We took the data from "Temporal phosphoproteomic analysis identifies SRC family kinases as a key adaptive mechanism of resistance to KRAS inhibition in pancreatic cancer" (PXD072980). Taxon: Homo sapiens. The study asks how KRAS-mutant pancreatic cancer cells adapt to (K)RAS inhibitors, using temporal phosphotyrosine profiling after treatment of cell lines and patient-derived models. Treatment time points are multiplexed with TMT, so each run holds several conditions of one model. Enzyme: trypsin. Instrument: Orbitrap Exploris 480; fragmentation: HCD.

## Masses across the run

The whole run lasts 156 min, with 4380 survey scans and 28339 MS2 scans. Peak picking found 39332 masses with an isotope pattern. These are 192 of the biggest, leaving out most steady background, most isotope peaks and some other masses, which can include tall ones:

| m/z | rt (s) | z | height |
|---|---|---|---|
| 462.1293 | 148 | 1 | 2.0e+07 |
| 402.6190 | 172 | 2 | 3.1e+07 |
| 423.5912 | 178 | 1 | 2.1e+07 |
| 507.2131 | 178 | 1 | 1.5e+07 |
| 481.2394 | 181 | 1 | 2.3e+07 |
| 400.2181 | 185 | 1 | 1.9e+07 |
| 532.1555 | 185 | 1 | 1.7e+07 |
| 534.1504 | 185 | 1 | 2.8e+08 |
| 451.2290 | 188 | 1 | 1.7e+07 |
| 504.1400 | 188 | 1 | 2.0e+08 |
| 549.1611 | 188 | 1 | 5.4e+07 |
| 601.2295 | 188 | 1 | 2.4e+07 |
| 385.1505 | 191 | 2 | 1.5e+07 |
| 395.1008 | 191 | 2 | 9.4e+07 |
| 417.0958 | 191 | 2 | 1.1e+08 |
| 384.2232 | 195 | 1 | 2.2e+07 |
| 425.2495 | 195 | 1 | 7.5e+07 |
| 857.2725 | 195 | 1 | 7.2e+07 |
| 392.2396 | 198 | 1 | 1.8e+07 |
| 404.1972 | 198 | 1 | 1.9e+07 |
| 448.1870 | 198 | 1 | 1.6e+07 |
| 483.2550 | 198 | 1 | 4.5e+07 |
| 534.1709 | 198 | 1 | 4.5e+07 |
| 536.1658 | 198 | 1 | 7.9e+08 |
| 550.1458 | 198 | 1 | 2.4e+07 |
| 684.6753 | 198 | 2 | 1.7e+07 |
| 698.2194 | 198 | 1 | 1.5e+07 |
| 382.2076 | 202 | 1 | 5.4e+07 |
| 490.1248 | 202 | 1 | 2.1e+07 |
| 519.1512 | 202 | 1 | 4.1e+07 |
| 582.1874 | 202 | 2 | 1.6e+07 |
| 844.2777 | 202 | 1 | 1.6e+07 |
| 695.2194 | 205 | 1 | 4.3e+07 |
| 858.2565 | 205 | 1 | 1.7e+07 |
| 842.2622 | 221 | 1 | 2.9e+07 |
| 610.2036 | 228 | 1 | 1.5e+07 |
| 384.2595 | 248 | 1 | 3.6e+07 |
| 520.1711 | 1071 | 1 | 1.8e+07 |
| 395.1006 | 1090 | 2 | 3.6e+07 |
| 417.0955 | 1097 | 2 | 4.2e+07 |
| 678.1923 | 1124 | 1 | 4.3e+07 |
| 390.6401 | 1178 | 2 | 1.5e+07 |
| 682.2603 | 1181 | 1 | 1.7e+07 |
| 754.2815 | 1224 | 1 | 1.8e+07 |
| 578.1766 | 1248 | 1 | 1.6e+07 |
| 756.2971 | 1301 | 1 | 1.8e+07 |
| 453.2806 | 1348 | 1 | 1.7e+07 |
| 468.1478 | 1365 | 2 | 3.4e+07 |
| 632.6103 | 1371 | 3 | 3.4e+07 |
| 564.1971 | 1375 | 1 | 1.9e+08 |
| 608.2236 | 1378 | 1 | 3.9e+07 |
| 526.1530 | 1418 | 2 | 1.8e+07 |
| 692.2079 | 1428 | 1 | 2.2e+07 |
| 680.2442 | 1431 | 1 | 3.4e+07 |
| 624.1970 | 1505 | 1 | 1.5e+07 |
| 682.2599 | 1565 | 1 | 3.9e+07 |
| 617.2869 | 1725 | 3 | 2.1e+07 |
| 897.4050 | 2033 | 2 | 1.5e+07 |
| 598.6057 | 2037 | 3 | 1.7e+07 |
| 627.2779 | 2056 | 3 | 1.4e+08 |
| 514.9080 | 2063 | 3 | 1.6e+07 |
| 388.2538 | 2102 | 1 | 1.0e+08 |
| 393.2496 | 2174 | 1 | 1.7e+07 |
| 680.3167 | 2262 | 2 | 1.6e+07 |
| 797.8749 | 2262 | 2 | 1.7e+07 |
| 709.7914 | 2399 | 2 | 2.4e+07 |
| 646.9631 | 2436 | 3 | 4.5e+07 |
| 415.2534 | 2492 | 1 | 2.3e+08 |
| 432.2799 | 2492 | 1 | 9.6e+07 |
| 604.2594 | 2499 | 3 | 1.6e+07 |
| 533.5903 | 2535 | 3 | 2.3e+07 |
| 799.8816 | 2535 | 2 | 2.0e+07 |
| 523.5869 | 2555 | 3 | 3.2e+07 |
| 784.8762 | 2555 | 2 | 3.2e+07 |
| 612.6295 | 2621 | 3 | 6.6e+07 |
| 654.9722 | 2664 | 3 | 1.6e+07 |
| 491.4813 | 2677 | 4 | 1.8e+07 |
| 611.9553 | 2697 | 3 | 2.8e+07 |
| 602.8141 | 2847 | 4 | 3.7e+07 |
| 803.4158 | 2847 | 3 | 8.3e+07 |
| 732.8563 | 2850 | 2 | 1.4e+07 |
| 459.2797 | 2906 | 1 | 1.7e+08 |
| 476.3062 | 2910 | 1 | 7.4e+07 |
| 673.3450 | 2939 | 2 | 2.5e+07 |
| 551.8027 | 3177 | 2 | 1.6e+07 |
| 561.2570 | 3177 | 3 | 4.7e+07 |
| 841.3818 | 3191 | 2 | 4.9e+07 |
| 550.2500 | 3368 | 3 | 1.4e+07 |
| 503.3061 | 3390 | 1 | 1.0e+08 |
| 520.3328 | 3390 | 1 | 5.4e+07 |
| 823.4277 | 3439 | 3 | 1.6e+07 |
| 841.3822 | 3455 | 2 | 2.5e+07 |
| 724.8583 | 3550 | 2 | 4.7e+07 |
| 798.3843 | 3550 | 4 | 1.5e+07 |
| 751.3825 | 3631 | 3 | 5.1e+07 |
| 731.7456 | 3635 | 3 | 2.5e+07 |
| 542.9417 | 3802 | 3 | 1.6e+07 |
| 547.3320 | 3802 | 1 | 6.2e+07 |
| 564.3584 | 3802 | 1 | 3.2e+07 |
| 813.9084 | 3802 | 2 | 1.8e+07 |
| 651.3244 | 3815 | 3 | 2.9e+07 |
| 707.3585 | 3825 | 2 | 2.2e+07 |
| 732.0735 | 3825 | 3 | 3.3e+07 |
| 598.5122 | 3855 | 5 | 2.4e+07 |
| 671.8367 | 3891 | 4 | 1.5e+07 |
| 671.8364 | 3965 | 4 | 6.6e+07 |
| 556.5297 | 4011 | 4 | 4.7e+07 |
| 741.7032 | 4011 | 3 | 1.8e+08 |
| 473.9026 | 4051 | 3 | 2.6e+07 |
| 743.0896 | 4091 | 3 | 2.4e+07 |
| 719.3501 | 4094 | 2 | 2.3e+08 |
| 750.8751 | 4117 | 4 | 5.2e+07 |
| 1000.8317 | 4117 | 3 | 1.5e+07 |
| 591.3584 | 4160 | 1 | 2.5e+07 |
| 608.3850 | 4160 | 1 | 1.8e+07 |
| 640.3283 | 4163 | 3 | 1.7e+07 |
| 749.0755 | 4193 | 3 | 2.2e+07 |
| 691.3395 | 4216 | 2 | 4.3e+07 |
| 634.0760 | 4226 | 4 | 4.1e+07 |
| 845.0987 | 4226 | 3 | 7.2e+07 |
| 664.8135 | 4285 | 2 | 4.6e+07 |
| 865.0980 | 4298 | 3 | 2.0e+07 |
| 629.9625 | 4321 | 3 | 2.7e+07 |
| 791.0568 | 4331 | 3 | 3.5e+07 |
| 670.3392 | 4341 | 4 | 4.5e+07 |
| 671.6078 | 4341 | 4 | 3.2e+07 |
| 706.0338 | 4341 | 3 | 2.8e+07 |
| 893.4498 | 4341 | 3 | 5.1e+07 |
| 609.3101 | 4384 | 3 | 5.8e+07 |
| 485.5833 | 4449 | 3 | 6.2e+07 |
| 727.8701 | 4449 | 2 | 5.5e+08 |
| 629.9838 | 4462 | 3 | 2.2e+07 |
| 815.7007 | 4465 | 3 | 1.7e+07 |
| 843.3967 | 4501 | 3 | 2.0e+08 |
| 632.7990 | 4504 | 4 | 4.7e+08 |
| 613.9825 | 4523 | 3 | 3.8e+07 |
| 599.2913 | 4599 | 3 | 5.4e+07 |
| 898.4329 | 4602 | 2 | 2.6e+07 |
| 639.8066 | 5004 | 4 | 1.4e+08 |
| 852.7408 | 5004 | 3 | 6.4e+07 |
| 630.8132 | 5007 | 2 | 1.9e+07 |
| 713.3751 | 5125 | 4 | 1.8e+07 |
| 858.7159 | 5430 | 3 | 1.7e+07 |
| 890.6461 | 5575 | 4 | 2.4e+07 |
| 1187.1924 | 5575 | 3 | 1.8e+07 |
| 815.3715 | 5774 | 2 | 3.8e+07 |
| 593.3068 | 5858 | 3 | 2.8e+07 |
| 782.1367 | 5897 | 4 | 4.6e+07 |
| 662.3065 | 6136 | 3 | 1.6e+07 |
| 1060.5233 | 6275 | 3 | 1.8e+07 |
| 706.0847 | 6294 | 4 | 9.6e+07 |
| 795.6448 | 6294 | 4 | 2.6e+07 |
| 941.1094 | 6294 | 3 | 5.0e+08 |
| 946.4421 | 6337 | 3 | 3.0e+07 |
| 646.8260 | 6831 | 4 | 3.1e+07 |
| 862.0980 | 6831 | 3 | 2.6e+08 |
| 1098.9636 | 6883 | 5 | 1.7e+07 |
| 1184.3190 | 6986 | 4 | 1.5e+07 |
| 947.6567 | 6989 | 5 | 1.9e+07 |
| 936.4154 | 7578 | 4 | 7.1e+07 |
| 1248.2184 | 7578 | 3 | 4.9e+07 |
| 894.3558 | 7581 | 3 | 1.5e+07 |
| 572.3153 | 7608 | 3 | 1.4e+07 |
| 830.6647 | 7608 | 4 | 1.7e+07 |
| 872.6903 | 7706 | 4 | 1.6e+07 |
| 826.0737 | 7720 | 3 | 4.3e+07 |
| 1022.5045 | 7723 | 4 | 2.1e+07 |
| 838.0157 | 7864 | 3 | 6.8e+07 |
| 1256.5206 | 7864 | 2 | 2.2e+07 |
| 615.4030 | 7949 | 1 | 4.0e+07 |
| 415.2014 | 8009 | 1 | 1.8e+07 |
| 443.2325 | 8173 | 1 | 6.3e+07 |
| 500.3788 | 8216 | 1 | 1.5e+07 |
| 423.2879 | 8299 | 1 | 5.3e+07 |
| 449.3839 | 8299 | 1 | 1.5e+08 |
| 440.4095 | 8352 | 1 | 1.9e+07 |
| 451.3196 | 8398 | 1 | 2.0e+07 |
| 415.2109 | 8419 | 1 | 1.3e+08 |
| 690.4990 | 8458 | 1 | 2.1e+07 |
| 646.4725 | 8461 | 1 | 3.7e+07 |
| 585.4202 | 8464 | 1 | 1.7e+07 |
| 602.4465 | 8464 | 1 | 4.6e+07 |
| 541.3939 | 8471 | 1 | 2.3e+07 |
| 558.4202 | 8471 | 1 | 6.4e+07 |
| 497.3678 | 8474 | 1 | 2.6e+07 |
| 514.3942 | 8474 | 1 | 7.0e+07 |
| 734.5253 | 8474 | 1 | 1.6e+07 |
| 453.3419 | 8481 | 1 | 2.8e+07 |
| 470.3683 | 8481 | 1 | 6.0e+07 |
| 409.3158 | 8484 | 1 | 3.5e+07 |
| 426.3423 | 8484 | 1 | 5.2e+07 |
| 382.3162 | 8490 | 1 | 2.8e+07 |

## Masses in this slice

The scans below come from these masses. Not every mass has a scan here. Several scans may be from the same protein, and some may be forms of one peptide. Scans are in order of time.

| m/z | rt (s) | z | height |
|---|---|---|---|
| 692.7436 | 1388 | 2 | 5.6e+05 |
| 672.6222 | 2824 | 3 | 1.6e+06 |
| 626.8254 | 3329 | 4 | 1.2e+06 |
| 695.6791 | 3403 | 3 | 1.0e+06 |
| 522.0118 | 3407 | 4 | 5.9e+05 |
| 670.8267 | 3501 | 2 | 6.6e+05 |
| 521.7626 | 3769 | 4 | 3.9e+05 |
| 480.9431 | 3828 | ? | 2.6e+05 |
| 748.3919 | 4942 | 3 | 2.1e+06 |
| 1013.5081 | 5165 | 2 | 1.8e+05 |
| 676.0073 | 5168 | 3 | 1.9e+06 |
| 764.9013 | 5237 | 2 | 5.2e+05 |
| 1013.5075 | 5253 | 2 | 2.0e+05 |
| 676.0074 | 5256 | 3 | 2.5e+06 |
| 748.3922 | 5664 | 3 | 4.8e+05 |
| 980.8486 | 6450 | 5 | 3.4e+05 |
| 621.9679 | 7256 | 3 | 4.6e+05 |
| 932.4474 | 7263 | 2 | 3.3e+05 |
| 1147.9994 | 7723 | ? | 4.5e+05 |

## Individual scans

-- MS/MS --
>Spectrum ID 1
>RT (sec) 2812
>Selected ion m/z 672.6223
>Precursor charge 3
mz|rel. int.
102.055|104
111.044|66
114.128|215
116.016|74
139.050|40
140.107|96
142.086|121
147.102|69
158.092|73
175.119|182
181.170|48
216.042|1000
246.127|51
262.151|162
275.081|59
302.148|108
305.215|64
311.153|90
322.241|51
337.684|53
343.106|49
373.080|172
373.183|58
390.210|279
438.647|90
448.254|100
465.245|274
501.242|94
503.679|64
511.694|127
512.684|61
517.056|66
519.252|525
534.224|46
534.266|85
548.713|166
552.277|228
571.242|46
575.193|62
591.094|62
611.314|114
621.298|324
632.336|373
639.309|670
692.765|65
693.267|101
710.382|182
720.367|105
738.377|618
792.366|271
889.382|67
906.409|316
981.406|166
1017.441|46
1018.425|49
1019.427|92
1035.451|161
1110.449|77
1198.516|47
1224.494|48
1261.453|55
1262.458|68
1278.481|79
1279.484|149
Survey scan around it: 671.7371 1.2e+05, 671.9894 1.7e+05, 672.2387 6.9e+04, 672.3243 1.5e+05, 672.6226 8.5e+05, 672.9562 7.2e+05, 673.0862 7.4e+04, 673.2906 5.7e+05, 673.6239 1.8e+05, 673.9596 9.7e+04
Ion assignments: 175.12 is y1 +R, 262.15 is y2 +S, 390.21 is y3 +Q, 519.25 is y4 +E, 632.34 is y5 +L, 792.37 is y6 +C[Carbamidomethyl], 906.41 is y7 +N, 1035.45 is y8 +E, 1278.48 is y9 +Y[Phospho], 465.25 is b1 +[TMTpro]-C[Carbamidomethyl], 552.28 is b2 +S, 639.31 is b3 +S, 738.38 is b4 +V, 981.41 is b5 +Y[Phospho], 1110.45 is b6 +E, 1224.49 is b7 +N, 158.09 is y1-NH3, 373.18 is y3-NH3, 501.24 is y4-H2O, 889.38 is y7-NH3, 1017.44 is y8-H2O, 1018.43 is y8-NH3, 1261.45 is y9-NH3, 534.27 is b2-H2O, 621.30 is b3-H2O, 720.37 is b4-H2O, 611.31 is a3, 710.38 is a4, 275.08 is int NC[Carbamidomethyl], 343.11 is int VY[Phospho], 373.08 is int Y[Phospho]E, 102.06 is imm E, 216.04 is imm Y(ph), 305.22 is intact tag, 1262.46 is y9-NH3 isotope
Peptide: [TMTpro]-C[Carbamidomethyl]SSVY[Phospho]ENC[Carbamidomethyl]LEQSR
Confidence: 99%

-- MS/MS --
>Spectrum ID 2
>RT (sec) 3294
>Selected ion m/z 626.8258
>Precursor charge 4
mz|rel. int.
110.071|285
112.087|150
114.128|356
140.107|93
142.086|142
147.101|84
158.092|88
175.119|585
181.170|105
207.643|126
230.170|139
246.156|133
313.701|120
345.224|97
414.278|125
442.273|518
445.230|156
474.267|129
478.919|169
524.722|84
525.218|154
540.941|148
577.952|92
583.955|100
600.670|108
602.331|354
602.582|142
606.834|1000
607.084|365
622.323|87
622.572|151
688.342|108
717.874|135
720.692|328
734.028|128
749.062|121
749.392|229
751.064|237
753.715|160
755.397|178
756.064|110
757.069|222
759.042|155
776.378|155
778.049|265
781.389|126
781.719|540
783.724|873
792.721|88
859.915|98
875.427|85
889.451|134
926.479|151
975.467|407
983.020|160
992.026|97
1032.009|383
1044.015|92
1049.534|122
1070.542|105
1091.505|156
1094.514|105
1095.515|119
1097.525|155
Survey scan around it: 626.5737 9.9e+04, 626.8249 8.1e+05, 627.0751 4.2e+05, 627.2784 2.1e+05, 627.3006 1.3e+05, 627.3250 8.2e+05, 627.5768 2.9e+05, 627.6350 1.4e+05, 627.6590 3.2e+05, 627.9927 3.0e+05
Ion assignments: 175.12 is y1 +R, 246.16 is y2 +A, 345.22 is y3 +V, 474.27 is y4 +E, 717.87 is y8++, 478.92 is y8+++, 540.94 is y10+++ +AD, 875.43 is y11++ +E, 583.96 is y11+++, 975.47 is y13++ +AE, 1032.01 is y14++ +I, 688.34 is y14+++, 442.27 is b1 +[TMTpro]-H, 313.70 is b3++ +IA, 1070.54 is b7, 720.69 is b12+++, 753.72 is b13+++ +V, 158.09 is y1-NH3, 414.28 is a1, 602.33 is p-H3PO4++++, 622.32 is p-H2O++++, 622.57 is p-NH3++++, 110.07 is imm H, 112.09 is imm R-NH3, 602.58 is p-H3PO4++++ isotope
Peptide: [TMTpro]-HIAEEADRK[TMTpro]Y[Phospho]EEVAR
Confidence: 99%

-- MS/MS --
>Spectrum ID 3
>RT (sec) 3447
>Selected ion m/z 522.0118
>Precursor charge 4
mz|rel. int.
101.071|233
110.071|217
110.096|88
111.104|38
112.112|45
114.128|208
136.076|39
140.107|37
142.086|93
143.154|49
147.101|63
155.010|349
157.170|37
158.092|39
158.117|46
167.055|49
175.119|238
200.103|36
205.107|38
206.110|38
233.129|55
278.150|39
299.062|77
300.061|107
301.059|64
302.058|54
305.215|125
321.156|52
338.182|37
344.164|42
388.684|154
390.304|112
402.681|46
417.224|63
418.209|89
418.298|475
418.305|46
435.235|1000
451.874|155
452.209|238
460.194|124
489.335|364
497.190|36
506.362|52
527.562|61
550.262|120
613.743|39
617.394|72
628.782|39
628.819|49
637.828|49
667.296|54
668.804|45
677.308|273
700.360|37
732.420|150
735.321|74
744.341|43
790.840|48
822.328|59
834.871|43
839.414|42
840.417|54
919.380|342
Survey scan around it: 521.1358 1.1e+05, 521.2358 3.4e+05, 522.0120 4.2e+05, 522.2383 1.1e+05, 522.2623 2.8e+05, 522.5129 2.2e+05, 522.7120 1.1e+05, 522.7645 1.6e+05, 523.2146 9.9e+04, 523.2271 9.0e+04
Ion assignments: 175.12 is y1 +R, 338.18 is y2 +Y, 435.24 is y3 +P, 550.26 is y4 +D, 344.16 is y5++ +H, 744.34 is y6 +G, 628.78 is y9++ +Y[Phospho]RL, 677.31 is y10++ +P, 451.87 is y10+++, 418.30 is b1 +[TMTpro]-L, 489.34 is b2 +A, 617.39 is b3 +Q, 732.42 is b4 +D, 158.09 is y1-NH3, 321.16 is y2-NH3, 417.22 is y3-H2O, 418.21 is y3-NH3, 839.41 is y7-H2O, 390.30 is a1, 200.10 is int AQ, 497.19 is int PY[Phospho]R, 667.30 is int PY[Phospho]RLG, 101.07 is imm Q, 110.07 is imm H, 136.08 is imm Y, 305.22 is intact tag, 452.21 is y10+++ isotope
Peptide: [TMTpro]-LAQDPY[Phospho]RLGHDPYR
Confidence: 99%

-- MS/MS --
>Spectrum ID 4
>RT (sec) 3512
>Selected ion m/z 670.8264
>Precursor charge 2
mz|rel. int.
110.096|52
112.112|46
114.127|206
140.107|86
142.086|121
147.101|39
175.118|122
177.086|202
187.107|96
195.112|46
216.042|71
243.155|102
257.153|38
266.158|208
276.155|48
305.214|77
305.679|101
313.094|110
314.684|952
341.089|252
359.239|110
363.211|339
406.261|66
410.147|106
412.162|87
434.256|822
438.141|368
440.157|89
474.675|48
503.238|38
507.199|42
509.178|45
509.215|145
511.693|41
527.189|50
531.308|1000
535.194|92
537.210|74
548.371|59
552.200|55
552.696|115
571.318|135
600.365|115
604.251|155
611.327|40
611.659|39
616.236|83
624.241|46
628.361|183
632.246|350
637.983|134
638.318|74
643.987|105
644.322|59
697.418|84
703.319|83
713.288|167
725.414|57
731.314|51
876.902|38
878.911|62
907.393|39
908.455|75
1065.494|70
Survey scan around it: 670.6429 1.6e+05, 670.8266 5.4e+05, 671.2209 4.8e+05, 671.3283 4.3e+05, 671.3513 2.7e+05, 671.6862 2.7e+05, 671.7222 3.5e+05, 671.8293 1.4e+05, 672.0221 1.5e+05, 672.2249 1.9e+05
Ion assignments: 177.09 is y2 +SA, 276.16 is y3 +V, 616.24 is y5 +PY[Phospho], 713.29 is y6 +P, 907.39 is y8 +PP, 434.26 is b1 +[TMTpro]-E, 531.31 is b2 +P, 628.36 is b3 +P, 725.41 is b4 +P, 1065.49 is b6 +PY[Phospho], 406.26 is a1, 600.37 is a3, 697.42 is a4, 438.14 is int PPY[Phospho], 440.16 is int PY[Phospho]V, 527.19 is int PY[Phospho]VS, 535.19 is int PPPY[Phospho], 537.21 is int PPY[Phospho]V, 624.24 is int PPY[Phospho]VS, 632.25 is int PPPPY[Phospho], 731.31 is int PPPPY[Phospho]V, 216.04 is imm Y(ph), 305.21 is intact tag
Peptide: [TMTpro]-EPPPPY[Phospho]VSA
Confidence: 99%

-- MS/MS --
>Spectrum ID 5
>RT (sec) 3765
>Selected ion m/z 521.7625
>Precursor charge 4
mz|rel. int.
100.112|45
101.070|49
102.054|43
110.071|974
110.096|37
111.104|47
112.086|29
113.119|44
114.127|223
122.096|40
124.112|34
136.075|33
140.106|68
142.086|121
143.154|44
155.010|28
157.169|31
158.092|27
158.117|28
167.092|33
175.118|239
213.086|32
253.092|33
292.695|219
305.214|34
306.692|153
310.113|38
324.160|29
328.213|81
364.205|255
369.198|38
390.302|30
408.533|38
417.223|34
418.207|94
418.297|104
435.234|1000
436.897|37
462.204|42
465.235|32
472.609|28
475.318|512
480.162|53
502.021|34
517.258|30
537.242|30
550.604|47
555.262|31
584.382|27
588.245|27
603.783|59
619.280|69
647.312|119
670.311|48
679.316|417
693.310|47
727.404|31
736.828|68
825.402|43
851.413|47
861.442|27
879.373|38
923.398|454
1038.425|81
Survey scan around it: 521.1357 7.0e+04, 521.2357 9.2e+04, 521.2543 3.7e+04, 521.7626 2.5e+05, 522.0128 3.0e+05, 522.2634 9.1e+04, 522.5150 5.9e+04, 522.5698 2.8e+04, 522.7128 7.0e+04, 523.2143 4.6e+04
Ion assignments: 175.12 is y1 +R, 435.23 is y3 +PY, 647.31 is y5 +PD, 324.16 is y5++, 861.44 is y7 +LT, 679.32 is y10++ +PY[Phospho]R, 736.83 is y11++ +D, 537.24 is y12+++ +H, 418.30 is b1 +[TMTpro]-L, 475.32 is b2 +G, 306.69 is b3++ +H, 727.40 is b4 +D, 364.21 is b4++, 408.53 is b7+++ +PY[Phospho]R, 825.40 is b11++, 550.60 is b11+++, 158.09 is y1-NH3, 417.22 is y3-H2O, 418.21 is y3-NH3, 670.31 is y10-H2O++, 603.78 is b7-NH3++, 390.30 is a1, 584.38 is a3, 517.26 is p-H2O++++, 213.09 is int DP, 253.09 is int HD, 310.11 is int GHD, 110.07 is imm H, 112.09 is imm R-NH3, 136.08 is imm Y, 305.21 is intact tag
Peptide: [TMTpro]-LGHDPY[Phospho]RLTPDPYR
Confidence: 98%

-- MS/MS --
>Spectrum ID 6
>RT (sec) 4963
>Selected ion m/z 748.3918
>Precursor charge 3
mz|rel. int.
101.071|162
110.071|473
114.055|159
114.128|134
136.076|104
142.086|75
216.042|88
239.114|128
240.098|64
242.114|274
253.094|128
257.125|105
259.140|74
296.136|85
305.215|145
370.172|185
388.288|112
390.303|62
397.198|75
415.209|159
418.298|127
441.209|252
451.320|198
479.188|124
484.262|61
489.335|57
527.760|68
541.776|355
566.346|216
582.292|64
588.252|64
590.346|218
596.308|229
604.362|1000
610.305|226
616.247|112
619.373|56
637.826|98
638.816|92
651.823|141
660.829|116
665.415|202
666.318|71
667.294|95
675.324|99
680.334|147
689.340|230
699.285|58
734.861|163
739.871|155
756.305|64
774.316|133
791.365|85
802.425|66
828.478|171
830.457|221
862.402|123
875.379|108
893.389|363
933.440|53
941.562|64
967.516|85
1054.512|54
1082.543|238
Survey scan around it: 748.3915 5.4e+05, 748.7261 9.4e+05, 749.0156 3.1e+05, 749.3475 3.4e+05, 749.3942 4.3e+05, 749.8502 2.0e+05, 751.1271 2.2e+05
Ion assignments: 451.32 is y1 +K[TMTpro], 566.35 is y2 +D, 665.42 is y3 +V, 828.48 is y4 +Y, 941.56 is y5 +L, 114.06 is b1 +[Acetyl]-A, 242.11 is b2 +Q, 370.17 is b3 +Q, 441.21 is b4 +A, 101.07 is imm Q, 136.08 is imm Y, 216.04 is imm Y(ph), 305.22 is intact tag
Peptide: [Acetyl]-AQQAADK[TMTpro]Y[Phospho]LYVDK[TMTpro]
Confidence: 99%

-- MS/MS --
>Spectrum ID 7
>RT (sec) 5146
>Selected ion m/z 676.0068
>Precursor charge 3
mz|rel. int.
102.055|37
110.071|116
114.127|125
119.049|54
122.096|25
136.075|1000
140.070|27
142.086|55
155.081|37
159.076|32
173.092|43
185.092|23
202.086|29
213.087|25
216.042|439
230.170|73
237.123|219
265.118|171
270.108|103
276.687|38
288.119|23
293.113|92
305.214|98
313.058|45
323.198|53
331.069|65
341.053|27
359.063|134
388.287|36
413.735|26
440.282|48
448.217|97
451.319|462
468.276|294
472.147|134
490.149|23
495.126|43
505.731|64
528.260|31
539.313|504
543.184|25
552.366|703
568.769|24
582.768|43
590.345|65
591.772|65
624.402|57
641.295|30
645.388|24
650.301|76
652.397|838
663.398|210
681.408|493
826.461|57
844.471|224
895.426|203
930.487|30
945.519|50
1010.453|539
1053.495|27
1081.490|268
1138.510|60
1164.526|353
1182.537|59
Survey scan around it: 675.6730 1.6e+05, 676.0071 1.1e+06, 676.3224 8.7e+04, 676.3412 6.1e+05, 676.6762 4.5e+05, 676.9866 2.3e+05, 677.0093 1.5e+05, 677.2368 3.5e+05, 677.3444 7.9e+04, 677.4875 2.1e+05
Ion assignments: 451.32 is y1 +K[TMTpro], 552.37 is y2 +T, 276.69 is y2++, 681.41 is y3 +E, 844.47 is y4 +Y, 945.52 is y5 +T, 468.28 is b1 +[TMTpro]-Y, 539.31 is b2 +A, 652.40 is b3 +L, 895.43 is b4 +Y[Phospho], 1010.45 is b5 +D, 1081.49 is b6 +A, 1182.54 is b7 +T, 663.40 is y3-H2O, 826.46 is y4-H2O, 413.74 is y4-H2O++, 1164.53 is b7-H2O, 440.28 is a1, 624.40 is a3, 1053.50 is a6, 155.08 is int AT-H2O, 173.09 is int AT, 237.12 is int TY-CO, 265.12 is int TY, 270.11 is int DAT-H2O, 288.12 is int DAT, 293.11 is int YE, 331.07 is int Y[Phospho]D-CO, 359.06 is int Y[Phospho]D, 472.15 is int LY[Phospho]D, 543.18 is int ALY[Phospho]D, 102.06 is imm E, 136.08 is imm Y, 216.04 is imm Y(ph), 305.21 is intact tag
Peptide: [TMTpro]-YALY[Phospho]DATYETK[TMTpro]
Confidence: 99%

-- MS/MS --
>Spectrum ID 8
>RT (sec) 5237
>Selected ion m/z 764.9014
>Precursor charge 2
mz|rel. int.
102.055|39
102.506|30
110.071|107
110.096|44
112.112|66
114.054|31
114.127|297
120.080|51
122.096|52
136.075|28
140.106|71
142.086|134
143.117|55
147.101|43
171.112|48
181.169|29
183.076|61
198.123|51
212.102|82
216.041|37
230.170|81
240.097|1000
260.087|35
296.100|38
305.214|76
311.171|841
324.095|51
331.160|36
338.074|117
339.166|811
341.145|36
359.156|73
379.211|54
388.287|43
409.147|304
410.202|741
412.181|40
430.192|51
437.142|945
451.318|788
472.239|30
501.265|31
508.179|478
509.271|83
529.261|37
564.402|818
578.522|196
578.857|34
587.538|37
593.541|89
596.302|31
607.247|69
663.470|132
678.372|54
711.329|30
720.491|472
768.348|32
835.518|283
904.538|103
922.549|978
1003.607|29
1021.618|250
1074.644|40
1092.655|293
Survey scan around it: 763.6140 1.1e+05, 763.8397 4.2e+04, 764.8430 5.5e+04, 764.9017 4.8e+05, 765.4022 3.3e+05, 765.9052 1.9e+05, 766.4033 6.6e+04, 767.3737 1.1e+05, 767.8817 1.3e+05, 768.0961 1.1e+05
Ion assignments: 451.32 is y1 +K[TMTpro], 564.40 is y2 +I, 663.47 is y3 +V, 720.49 is y4 +G, 835.52 is y5 +D, 922.55 is y6 +S, 1021.62 is y7 +V, 1092.66 is y8 +A, 114.05 is b1 +[Acetyl]-A, 338.07 is b3 +S[Phospho]G, 437.14 is b4 +V, 508.18 is b5 +A, 607.25 is b6 +V, 904.54 is y6-H2O, 1003.61 is y7-H2O, 1074.64 is y8-H2O, 183.08 is b2-H3PO4, 240.10 is b3-H3PO4, 339.17 is b4-H3PO4, 410.20 is b5-H3PO4, 509.27 is b6-H3PO4, 596.30 is b7-H3PO4, 711.33 is b8-H3PO4, 768.35 is b9-H3PO4, 409.15 is a4, 143.12 is int VA-CO, 171.11 is int VA, 260.09 is int SDG, 324.10 is int S[Phospho]GV, 359.16 is int VSDG, 305.21 is intact tag
Peptide: [Acetyl]-AS[Phospho]GVAVSDGVIK[TMTpro]
Confidence: 99%

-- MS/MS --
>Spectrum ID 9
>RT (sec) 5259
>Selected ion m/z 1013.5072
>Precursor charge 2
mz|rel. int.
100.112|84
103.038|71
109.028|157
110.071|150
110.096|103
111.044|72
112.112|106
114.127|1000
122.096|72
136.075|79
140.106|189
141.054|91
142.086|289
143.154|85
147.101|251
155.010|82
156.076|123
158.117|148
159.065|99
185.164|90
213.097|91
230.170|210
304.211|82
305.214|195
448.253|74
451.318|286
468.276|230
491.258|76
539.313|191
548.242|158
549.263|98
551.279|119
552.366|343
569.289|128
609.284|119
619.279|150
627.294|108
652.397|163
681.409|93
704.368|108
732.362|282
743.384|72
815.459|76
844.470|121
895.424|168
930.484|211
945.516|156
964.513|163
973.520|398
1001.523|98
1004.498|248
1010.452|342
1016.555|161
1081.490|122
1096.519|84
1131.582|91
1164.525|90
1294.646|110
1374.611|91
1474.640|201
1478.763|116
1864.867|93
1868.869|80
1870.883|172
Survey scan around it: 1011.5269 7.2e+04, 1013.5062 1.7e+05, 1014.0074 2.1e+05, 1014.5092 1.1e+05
The same neutral mass as scan 7, at another charge, but 2 min later. A modification may sit on another residue here, which would move the fragments between the two sites. Shared peaks include scan 7's b4, b5, b6, y1, y2, y3, y4 and y5.
Ion assignments: 451.32 is y1 +K[TMTpro], 552.37 is y2 +T, 681.41 is y3 +E, 844.47 is y4 +Y, 945.52 is y5 +T, 1016.56 is y6 +A, 1131.58 is y7 +D, 1294.65 is y8 +Y, 704.37 is y9++ +L, 1478.76 is y10 +A, 548.24 is b1 +[TMTpro]-Y[Phospho], 619.28 is b2 +A, 732.36 is b3 +L, 895.42 is b4 +Y, 1010.45 is b5 +D, 1081.49 is b6 +A, 1474.64 is b9 +TYE, 1164.53 is b7-H2O, 964.51 is p-H3PO4++, 1004.50 is p-H2O++, 136.08 is imm Y, 305.21 is intact tag
Peptide: [TMTpro]-Y[Phospho]ALYDATYETK[TMTpro]
Confidence: 95%

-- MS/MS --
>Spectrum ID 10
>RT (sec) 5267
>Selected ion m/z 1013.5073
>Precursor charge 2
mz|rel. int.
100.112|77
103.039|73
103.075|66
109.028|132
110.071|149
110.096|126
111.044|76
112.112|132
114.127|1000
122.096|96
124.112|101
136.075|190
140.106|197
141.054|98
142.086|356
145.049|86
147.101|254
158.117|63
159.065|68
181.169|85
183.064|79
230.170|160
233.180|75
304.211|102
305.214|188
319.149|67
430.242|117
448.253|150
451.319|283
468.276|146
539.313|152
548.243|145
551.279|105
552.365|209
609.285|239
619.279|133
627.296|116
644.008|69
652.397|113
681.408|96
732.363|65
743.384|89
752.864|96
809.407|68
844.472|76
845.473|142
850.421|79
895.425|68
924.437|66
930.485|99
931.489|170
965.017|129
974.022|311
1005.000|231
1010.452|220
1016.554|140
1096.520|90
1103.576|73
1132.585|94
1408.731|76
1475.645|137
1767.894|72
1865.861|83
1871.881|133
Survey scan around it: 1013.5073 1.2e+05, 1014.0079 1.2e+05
The same precursor as scan 9 and at about the same time. A modification may sit on another residue here, which would move the fragments between the two sites. Shared peaks include scan 9's b4, b5, y1, y2, y3, y4 and y6.
Ion assignments: 451.32 is y1 +K[TMTpro], 552.37 is y2 +T, 681.41 is y3 +E, 844.47 is y4 +Y, 1016.55 is y6 +AT, 468.28 is b1 +[TMTpro]-Y, 539.31 is b2 +A, 652.40 is b3 +L, 895.43 is b4 +Y[Phospho], 1010.45 is b5 +D, 136.08 is imm Y, 305.21 is intact tag
Peptide: [TMTpro]-YALY[Phospho]DATYETK[TMTpro]
Confidence: 95%
Close rivals: [TMTpro]-Y[Phospho]ALYDATYETK[TMTpro] (confidence 5%)
The fragments leave the site open.

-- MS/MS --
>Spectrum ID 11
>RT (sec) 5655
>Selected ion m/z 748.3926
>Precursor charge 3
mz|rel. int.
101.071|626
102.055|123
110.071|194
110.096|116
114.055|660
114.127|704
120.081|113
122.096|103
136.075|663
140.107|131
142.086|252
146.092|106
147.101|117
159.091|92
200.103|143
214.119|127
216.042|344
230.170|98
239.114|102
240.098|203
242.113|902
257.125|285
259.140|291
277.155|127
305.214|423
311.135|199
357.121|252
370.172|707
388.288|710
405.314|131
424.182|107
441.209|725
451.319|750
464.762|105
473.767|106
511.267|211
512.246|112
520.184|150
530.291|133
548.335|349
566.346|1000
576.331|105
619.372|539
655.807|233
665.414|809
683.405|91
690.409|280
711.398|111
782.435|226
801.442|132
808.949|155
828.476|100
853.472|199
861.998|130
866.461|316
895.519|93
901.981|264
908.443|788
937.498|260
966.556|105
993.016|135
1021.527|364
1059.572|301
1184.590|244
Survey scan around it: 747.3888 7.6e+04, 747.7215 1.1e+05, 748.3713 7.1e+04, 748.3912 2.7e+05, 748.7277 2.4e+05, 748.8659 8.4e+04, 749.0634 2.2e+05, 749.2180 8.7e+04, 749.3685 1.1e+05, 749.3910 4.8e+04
The same precursor as scan 6, but 12 min later. A modification may sit on another residue here, which would move the fragments between the two sites. Shared peaks include that scan's b1, b2, b3, b4, y1, y2 and y3.
Ion assignments: 451.32 is y1 +K[TMTpro], 566.35 is y2 +D, 665.41 is y3 +V, 908.44 is y4 +Y[Phospho], 1021.53 is y5 +L, 511.27 is y5++, 1184.59 is y6 +Y, 808.95 is y7++ +K[TMTpro], 866.46 is y8++ +D, 901.98 is y9++ +A, 937.50 is y10++ +A, 114.06 is b1 +[Acetyl]-A, 242.11 is b2 +Q, 370.17 is b3 +Q, 441.21 is b4 +A, 512.25 is b5 +A, 1059.57 is b7 +DK[TMTpro], 530.29 is b7++, 548.34 is y2-H2O, 993.02 is y11-NH3++, 424.18 is b4-NH3, 214.12 is a2, 200.10 is int QA, 257.13 is int QQ, 277.16 is int YL, 357.12 is int LY[Phospho], 520.18 is int YLY[Phospho], 619.37 is int ADK[TMTpro], 690.41 is int AADK[TMTpro], 711.40 is int DK[TMTpro]Y, 782.44 is int ADK[TMTpro]Y, 101.07 is imm Q, 136.08 is imm Y, 216.04 is imm Y(ph), 305.21 is intact tag
Peptide: [Acetyl]-AQQAADK[TMTpro]YLY[Phospho]VDK[TMTpro]
Confidence: 99%

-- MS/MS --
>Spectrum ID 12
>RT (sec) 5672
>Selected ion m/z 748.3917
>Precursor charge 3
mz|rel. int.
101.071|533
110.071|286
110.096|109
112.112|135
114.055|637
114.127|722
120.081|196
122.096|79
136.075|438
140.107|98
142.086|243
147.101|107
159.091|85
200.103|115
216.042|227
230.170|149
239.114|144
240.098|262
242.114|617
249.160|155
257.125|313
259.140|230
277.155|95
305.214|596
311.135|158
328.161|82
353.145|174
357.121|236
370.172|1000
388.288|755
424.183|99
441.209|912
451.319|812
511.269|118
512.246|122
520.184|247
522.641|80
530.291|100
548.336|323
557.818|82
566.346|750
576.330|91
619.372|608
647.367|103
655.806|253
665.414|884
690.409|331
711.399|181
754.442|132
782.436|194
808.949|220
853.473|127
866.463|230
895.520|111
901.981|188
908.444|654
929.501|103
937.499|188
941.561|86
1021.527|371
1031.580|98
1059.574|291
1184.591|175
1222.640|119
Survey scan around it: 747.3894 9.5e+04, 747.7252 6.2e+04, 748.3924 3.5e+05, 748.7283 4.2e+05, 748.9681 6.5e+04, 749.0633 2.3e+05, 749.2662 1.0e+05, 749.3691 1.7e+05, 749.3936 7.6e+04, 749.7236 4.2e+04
Same precursor as scan 6, but 12 min later. A modification may sit on another residue here, which would move the fragments between the two sites. The peaks in common include that scan's b1, b2, b3, b4, y1, y2 and y3.
Ion assignments: 451.32 is y1 +K[TMTpro], 566.35 is y2 +D, 665.41 is y3 +V, 908.44 is y4 +Y[Phospho], 1021.53 is y5 +L, 511.27 is y5++, 1184.59 is y6 +Y, 808.95 is y7++ +K[TMTpro], 866.46 is y8++ +D, 901.98 is y9++ +A, 937.50 is y10++ +A, 114.06 is b1 +[Acetyl]-A, 242.11 is b2 +Q, 370.17 is b3 +Q, 441.21 is b4 +A, 512.25 is b5 +A, 1059.57 is b7 +DK[TMTpro], 530.29 is b7++, 1222.64 is b8 +Y, 548.34 is y2-H2O, 353.15 is b3-NH3, 424.18 is b4-NH3, 1031.58 is a7, 200.10 is int QA, 249.16 is int YL-CO, 257.13 is int QQ, 277.16 is int YL, 328.16 is int QQA, 357.12 is int LY[Phospho], 520.18 is int YLY[Phospho], 619.37 is int ADK[TMTpro], 690.41 is int AADK[TMTpro], 711.40 is int DK[TMTpro]Y, 782.44 is int ADK[TMTpro]Y, 101.07 is imm Q, 136.08 is imm Y, 216.04 is imm Y(ph), 305.21 is intact tag
Peptide: [Acetyl]-AQQAADK[TMTpro]YLY[Phospho]VDK[TMTpro]
Confidence: 99%

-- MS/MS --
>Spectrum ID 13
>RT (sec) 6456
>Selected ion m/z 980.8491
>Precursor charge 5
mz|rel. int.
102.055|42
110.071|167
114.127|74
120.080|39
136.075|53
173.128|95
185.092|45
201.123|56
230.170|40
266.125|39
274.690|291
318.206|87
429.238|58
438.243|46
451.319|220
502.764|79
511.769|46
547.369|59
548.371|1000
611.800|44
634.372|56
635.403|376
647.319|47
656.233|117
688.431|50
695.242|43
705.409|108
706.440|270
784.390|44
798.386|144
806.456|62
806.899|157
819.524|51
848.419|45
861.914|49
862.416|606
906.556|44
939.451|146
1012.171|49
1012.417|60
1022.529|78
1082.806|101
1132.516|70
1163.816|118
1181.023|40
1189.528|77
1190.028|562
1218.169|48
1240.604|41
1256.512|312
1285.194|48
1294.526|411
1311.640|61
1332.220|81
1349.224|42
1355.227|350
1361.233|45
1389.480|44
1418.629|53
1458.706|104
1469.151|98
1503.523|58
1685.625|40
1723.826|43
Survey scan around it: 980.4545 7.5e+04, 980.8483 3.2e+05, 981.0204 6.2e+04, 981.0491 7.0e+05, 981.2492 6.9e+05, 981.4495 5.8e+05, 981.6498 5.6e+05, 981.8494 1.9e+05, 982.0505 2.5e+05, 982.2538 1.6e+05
Ion assignments: 451.32 is y1 +K[TMTpro], 548.37 is y2 +P, 274.69 is y2++, 635.40 is y3 +S, 318.21 is y3++, 706.44 is y4 +A, 819.52 is y5 +L, 906.56 is y6 +S, 634.37 is b3 +[TMTpro]-ESL, 705.41 is b4 +A, 806.46 is b5 +T, 1022.53 is b7 +SE, 1240.60 is b9 +MS, 1311.64 is b10 +A, 1458.71 is b11 +F, 798.39 is b12++ +H, 1723.83 is b13 +Q, 862.42 is b13++, 939.45 is b15++ +PG, 1132.52 is b18++ +PC[Carbamidomethyl]E, 1190.03 is b19++ +D, 1418.63 is b23++, 1469.15 is b24++ +T, 1082.81 is b27+++ +HGD, 1218.17 is b29+++ +YY[Phospho], 1256.51 is b30+++ +D, 1294.53 is b31+++ +N, 1332.22 is b32+++ +L, 1361.23 is b33+++ +S, 688.43 is y4-H2O, 1181.02 is b19-H2O++, 173.13 is int SL-CO, 185.09 is int PS, 201.12 is int SL, 266.13 is int HQ, 656.23 is int PGPC[Carbamidomethyl]ED, 102.06 is imm E, 110.07 is imm H, 120.08 is imm F, 136.08 is imm Y
Peptide: [TMTpro]-ESLATSEMSAFHQPGPC[Carbamidomethyl]EDPSC[Carbamidomethyl]LTHGDYY[Phospho]DNLSLASPK[TMTpro]
Confidence: 50%
Close rivals: [TMTpro]-ESLATSEMSAFHQPGPC[Carbamidomethyl]EDPSC[Carbamidomethyl]LTHGDY[Phospho]YDNLSLASPK[TMTpro] (confidence 45%)
The fragments leave the site open.

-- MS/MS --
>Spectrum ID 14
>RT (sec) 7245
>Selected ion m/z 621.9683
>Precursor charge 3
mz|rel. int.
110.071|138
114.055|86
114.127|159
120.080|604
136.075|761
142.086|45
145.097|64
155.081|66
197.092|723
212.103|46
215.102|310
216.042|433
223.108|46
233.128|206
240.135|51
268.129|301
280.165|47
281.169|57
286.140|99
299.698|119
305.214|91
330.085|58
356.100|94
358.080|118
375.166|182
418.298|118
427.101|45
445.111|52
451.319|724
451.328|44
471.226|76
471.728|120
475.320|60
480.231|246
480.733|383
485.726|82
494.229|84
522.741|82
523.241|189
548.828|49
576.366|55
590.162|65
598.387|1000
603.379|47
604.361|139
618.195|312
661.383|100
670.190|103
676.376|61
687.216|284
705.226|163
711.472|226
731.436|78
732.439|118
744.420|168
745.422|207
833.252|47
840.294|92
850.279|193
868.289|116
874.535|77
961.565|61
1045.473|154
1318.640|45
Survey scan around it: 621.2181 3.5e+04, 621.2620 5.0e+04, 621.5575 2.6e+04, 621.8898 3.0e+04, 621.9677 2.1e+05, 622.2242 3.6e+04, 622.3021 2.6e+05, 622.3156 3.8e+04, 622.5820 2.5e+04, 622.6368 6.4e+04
Ion assignments: 451.32 is y1 +K[TMTpro], 598.39 is y2 +F, 299.70 is y2++, 711.47 is y3 +I, 874.54 is y4 +Y, 961.57 is y5 +S, 1318.64 is y7 +NY[Phospho], 114.06 is b1 +[Acetyl]-A, 215.10 is b2 +T, 286.14 is b3 +A, 197.09 is b2-H2O, 268.13 is b3-H2O, 330.09 is int NY[Phospho]-CO, 358.08 is int NY[Phospho], 375.17 is int PYN, 427.10 is int NY[Phospho]S-H2O, 445.11 is int NY[Phospho]S, 618.20 is int PYNY[Phospho], 705.23 is int PYNY[Phospho]S, 868.29 is int PYNY[Phospho]SY, 120.08 is imm F, 136.08 is imm Y, 216.04 is imm Y(ph), 305.21 is intact tag
Peptide: [Acetyl]-ATAPYNY[Phospho]SYIFK[TMTpro]
Confidence: 60%
Close rivals: [Acetyl]-ATAPY[Phospho]NYSYIFK[TMTpro] (confidence 35%)
The fragments leave the site open.

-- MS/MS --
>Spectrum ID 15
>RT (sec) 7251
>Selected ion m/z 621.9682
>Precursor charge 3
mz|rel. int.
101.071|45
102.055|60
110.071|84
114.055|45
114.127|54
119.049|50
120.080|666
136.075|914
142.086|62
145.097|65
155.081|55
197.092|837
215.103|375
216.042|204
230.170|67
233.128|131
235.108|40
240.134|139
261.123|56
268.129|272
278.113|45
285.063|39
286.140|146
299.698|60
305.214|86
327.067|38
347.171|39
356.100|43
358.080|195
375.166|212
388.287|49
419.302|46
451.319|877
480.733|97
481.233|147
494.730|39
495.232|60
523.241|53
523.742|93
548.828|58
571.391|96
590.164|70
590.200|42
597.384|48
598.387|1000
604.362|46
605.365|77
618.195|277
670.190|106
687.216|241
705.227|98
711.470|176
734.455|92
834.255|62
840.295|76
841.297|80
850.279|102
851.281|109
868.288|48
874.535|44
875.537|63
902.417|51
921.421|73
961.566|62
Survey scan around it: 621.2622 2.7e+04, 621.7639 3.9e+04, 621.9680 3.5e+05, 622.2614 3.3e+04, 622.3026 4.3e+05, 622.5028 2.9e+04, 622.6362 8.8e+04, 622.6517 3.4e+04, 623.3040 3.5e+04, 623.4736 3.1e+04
Ion assignments: 451.32 is y1 +K[TMTpro], 598.39 is y2 +F, 299.70 is y2++, 711.47 is y3 +I, 874.54 is y4 +Y, 961.57 is y5 +S, 114.06 is b1 +[Acetyl]-A, 215.10 is b2 +T, 286.14 is b3 +A, 197.09 is b2-H2O, 268.13 is b3-H2O, 233.13 is int PY-CO, 261.12 is int PY, 278.11 is int YN, 358.08 is int NY[Phospho], 375.17 is int PYN, 618.20 is int PYNY[Phospho], 705.23 is int PYNY[Phospho]S, 868.29 is int PYNY[Phospho]SY, 120.08 is imm F, 136.08 is imm Y, 216.04 is imm Y(ph), 305.21 is intact tag
Peptide: [Acetyl]-ATAPYNY[Phospho]SYIFK[TMTpro]
Confidence: 50%
Close rivals: [Acetyl]-ATAPY[Phospho]NYSYIFK[TMTpro] (confidence 45%)
The fragments leave the site open.

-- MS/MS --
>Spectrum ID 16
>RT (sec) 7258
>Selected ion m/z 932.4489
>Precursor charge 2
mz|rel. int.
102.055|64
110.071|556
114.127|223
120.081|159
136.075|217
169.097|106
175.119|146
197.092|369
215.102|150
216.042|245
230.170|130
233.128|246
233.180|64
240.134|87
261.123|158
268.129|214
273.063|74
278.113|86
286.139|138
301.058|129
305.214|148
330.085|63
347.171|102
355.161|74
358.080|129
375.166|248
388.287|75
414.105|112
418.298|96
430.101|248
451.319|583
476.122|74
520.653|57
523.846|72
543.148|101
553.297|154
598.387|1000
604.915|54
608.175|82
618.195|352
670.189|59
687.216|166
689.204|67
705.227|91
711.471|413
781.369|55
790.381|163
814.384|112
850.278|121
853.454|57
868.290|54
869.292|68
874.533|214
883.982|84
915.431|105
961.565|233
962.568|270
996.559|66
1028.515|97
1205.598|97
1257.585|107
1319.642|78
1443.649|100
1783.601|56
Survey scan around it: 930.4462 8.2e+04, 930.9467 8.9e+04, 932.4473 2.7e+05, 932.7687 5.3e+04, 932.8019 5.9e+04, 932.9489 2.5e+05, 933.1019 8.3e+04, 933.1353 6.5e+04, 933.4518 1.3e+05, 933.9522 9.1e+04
Ion assignments: 451.32 is y1 +K[TMTpro], 598.39 is y2 +F, 711.47 is y3 +I, 874.53 is y4 +Y, 961.57 is y5 +S, 215.10 is b2 +[Acetyl]-AT, 286.14 is b3 +A, 781.37 is y9-NH3++, 197.09 is b2-H2O, 268.13 is b3-H2O, 608.18 is int Y[Phospho]NYS, 618.20 is int PY[Phospho]NY, 705.23 is int PY[Phospho]NYS, 868.29 is int PY[Phospho]NYSY, 120.08 is imm F, 136.08 is imm Y, 216.04 is imm Y(ph), 305.21 is intact tag, 962.57 is y5 isotope
Peptide: [Acetyl]-ATAPY[Phospho]NYSYIFK[TMTpro]
Confidence: 55%
Close rivals: [Acetyl]-ATAPYNY[Phospho]SYIFK[TMTpro] (confidence 40%)
The fragments leave the site open.

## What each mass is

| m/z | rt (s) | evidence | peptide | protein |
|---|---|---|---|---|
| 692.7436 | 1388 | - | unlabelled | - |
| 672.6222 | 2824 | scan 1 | [TMTpro]-C[Carbamidomethyl]SSVY[Phospho]ENC[Carbamidomethyl]LEQSR | SHC4 |
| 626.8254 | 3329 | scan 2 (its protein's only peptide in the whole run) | [TMTpro]-HIAEEADRK[TMTpro]Y[Phospho]EEVAR | TPM3 (or a close relative) (rests on one peptide) |
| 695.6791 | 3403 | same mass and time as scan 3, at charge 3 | [TMTpro]-LAQDPY[Phospho]RLGHDPYR | SON |
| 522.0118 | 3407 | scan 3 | [TMTpro]-LAQDPY[Phospho]RLGHDPYR | SON |
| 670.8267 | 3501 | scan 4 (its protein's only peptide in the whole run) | [TMTpro]-EPPPPY[Phospho]VSA | LAPTM4B (rests on one peptide) |
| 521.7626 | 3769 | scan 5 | [TMTpro]-LGHDPY[Phospho]RLTPDPYR | SON |
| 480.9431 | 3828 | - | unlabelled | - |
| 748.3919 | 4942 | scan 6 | [Acetyl]-AQQAADK[TMTpro]Y[Phospho]LYVDK[TMTpro] | MYH9 |
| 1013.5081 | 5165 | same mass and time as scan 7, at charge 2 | [TMTpro]-YALY[Phospho]DATYETK[TMTpro] | CFL1 (or a close relative) |
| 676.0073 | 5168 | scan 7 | [TMTpro]-YALY[Phospho]DATYETK[TMTpro] | CFL1 (or a close relative) |
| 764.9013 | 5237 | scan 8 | [Acetyl]-AS[Phospho]GVAVSDGVIK[TMTpro] | CFL1 |
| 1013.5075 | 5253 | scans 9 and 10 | [TMTpro]-Y[Phospho]ALYDATYETK[TMTpro] | CFL1 (or a close relative) |
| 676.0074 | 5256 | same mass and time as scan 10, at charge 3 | [TMTpro]-YALY[Phospho]DATYETK[TMTpro] (site uncertain) | CFL1 (or a close relative) |
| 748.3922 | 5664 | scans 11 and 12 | [Acetyl]-AQQAADK[TMTpro]YLY[Phospho]VDK[TMTpro] | MYH9 |
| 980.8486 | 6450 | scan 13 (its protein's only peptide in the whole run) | [TMTpro]-ESLATSEMSAFHQPGPC[Carbamidomethyl]EDPSC[Carbamidomethyl]LTHGDYY[Phospho]DNLSLASPK[TMTpro] (site uncertain) | LIMD1 (rests on one peptide) |
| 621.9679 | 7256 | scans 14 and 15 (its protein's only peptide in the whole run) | [Acetyl]-ATAPYNY[Phospho]SYIFK[TMTpro] (site uncertain) | RAB14 (rests on one peptide) |
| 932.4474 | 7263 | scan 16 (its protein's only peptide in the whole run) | [Acetyl]-ATAPY[Phospho]NYSYIFK[TMTpro] (site uncertain) | RAB14 (rests on one peptide) |
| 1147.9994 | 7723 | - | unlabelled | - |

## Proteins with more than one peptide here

- Scans 3 and 5: 2 peptides of Protein SON (SON, P18583). These scans cover residues 923-936 and 951-964 of its 2426 residues.
- Scans 7, 8, 9 and 10: 2 peptides of Cofilin-1 (CFL1, P23528). These scans cover residues 2-13 and 82-92 of its 166 residues. 1 of the peptides could also come from a close relative.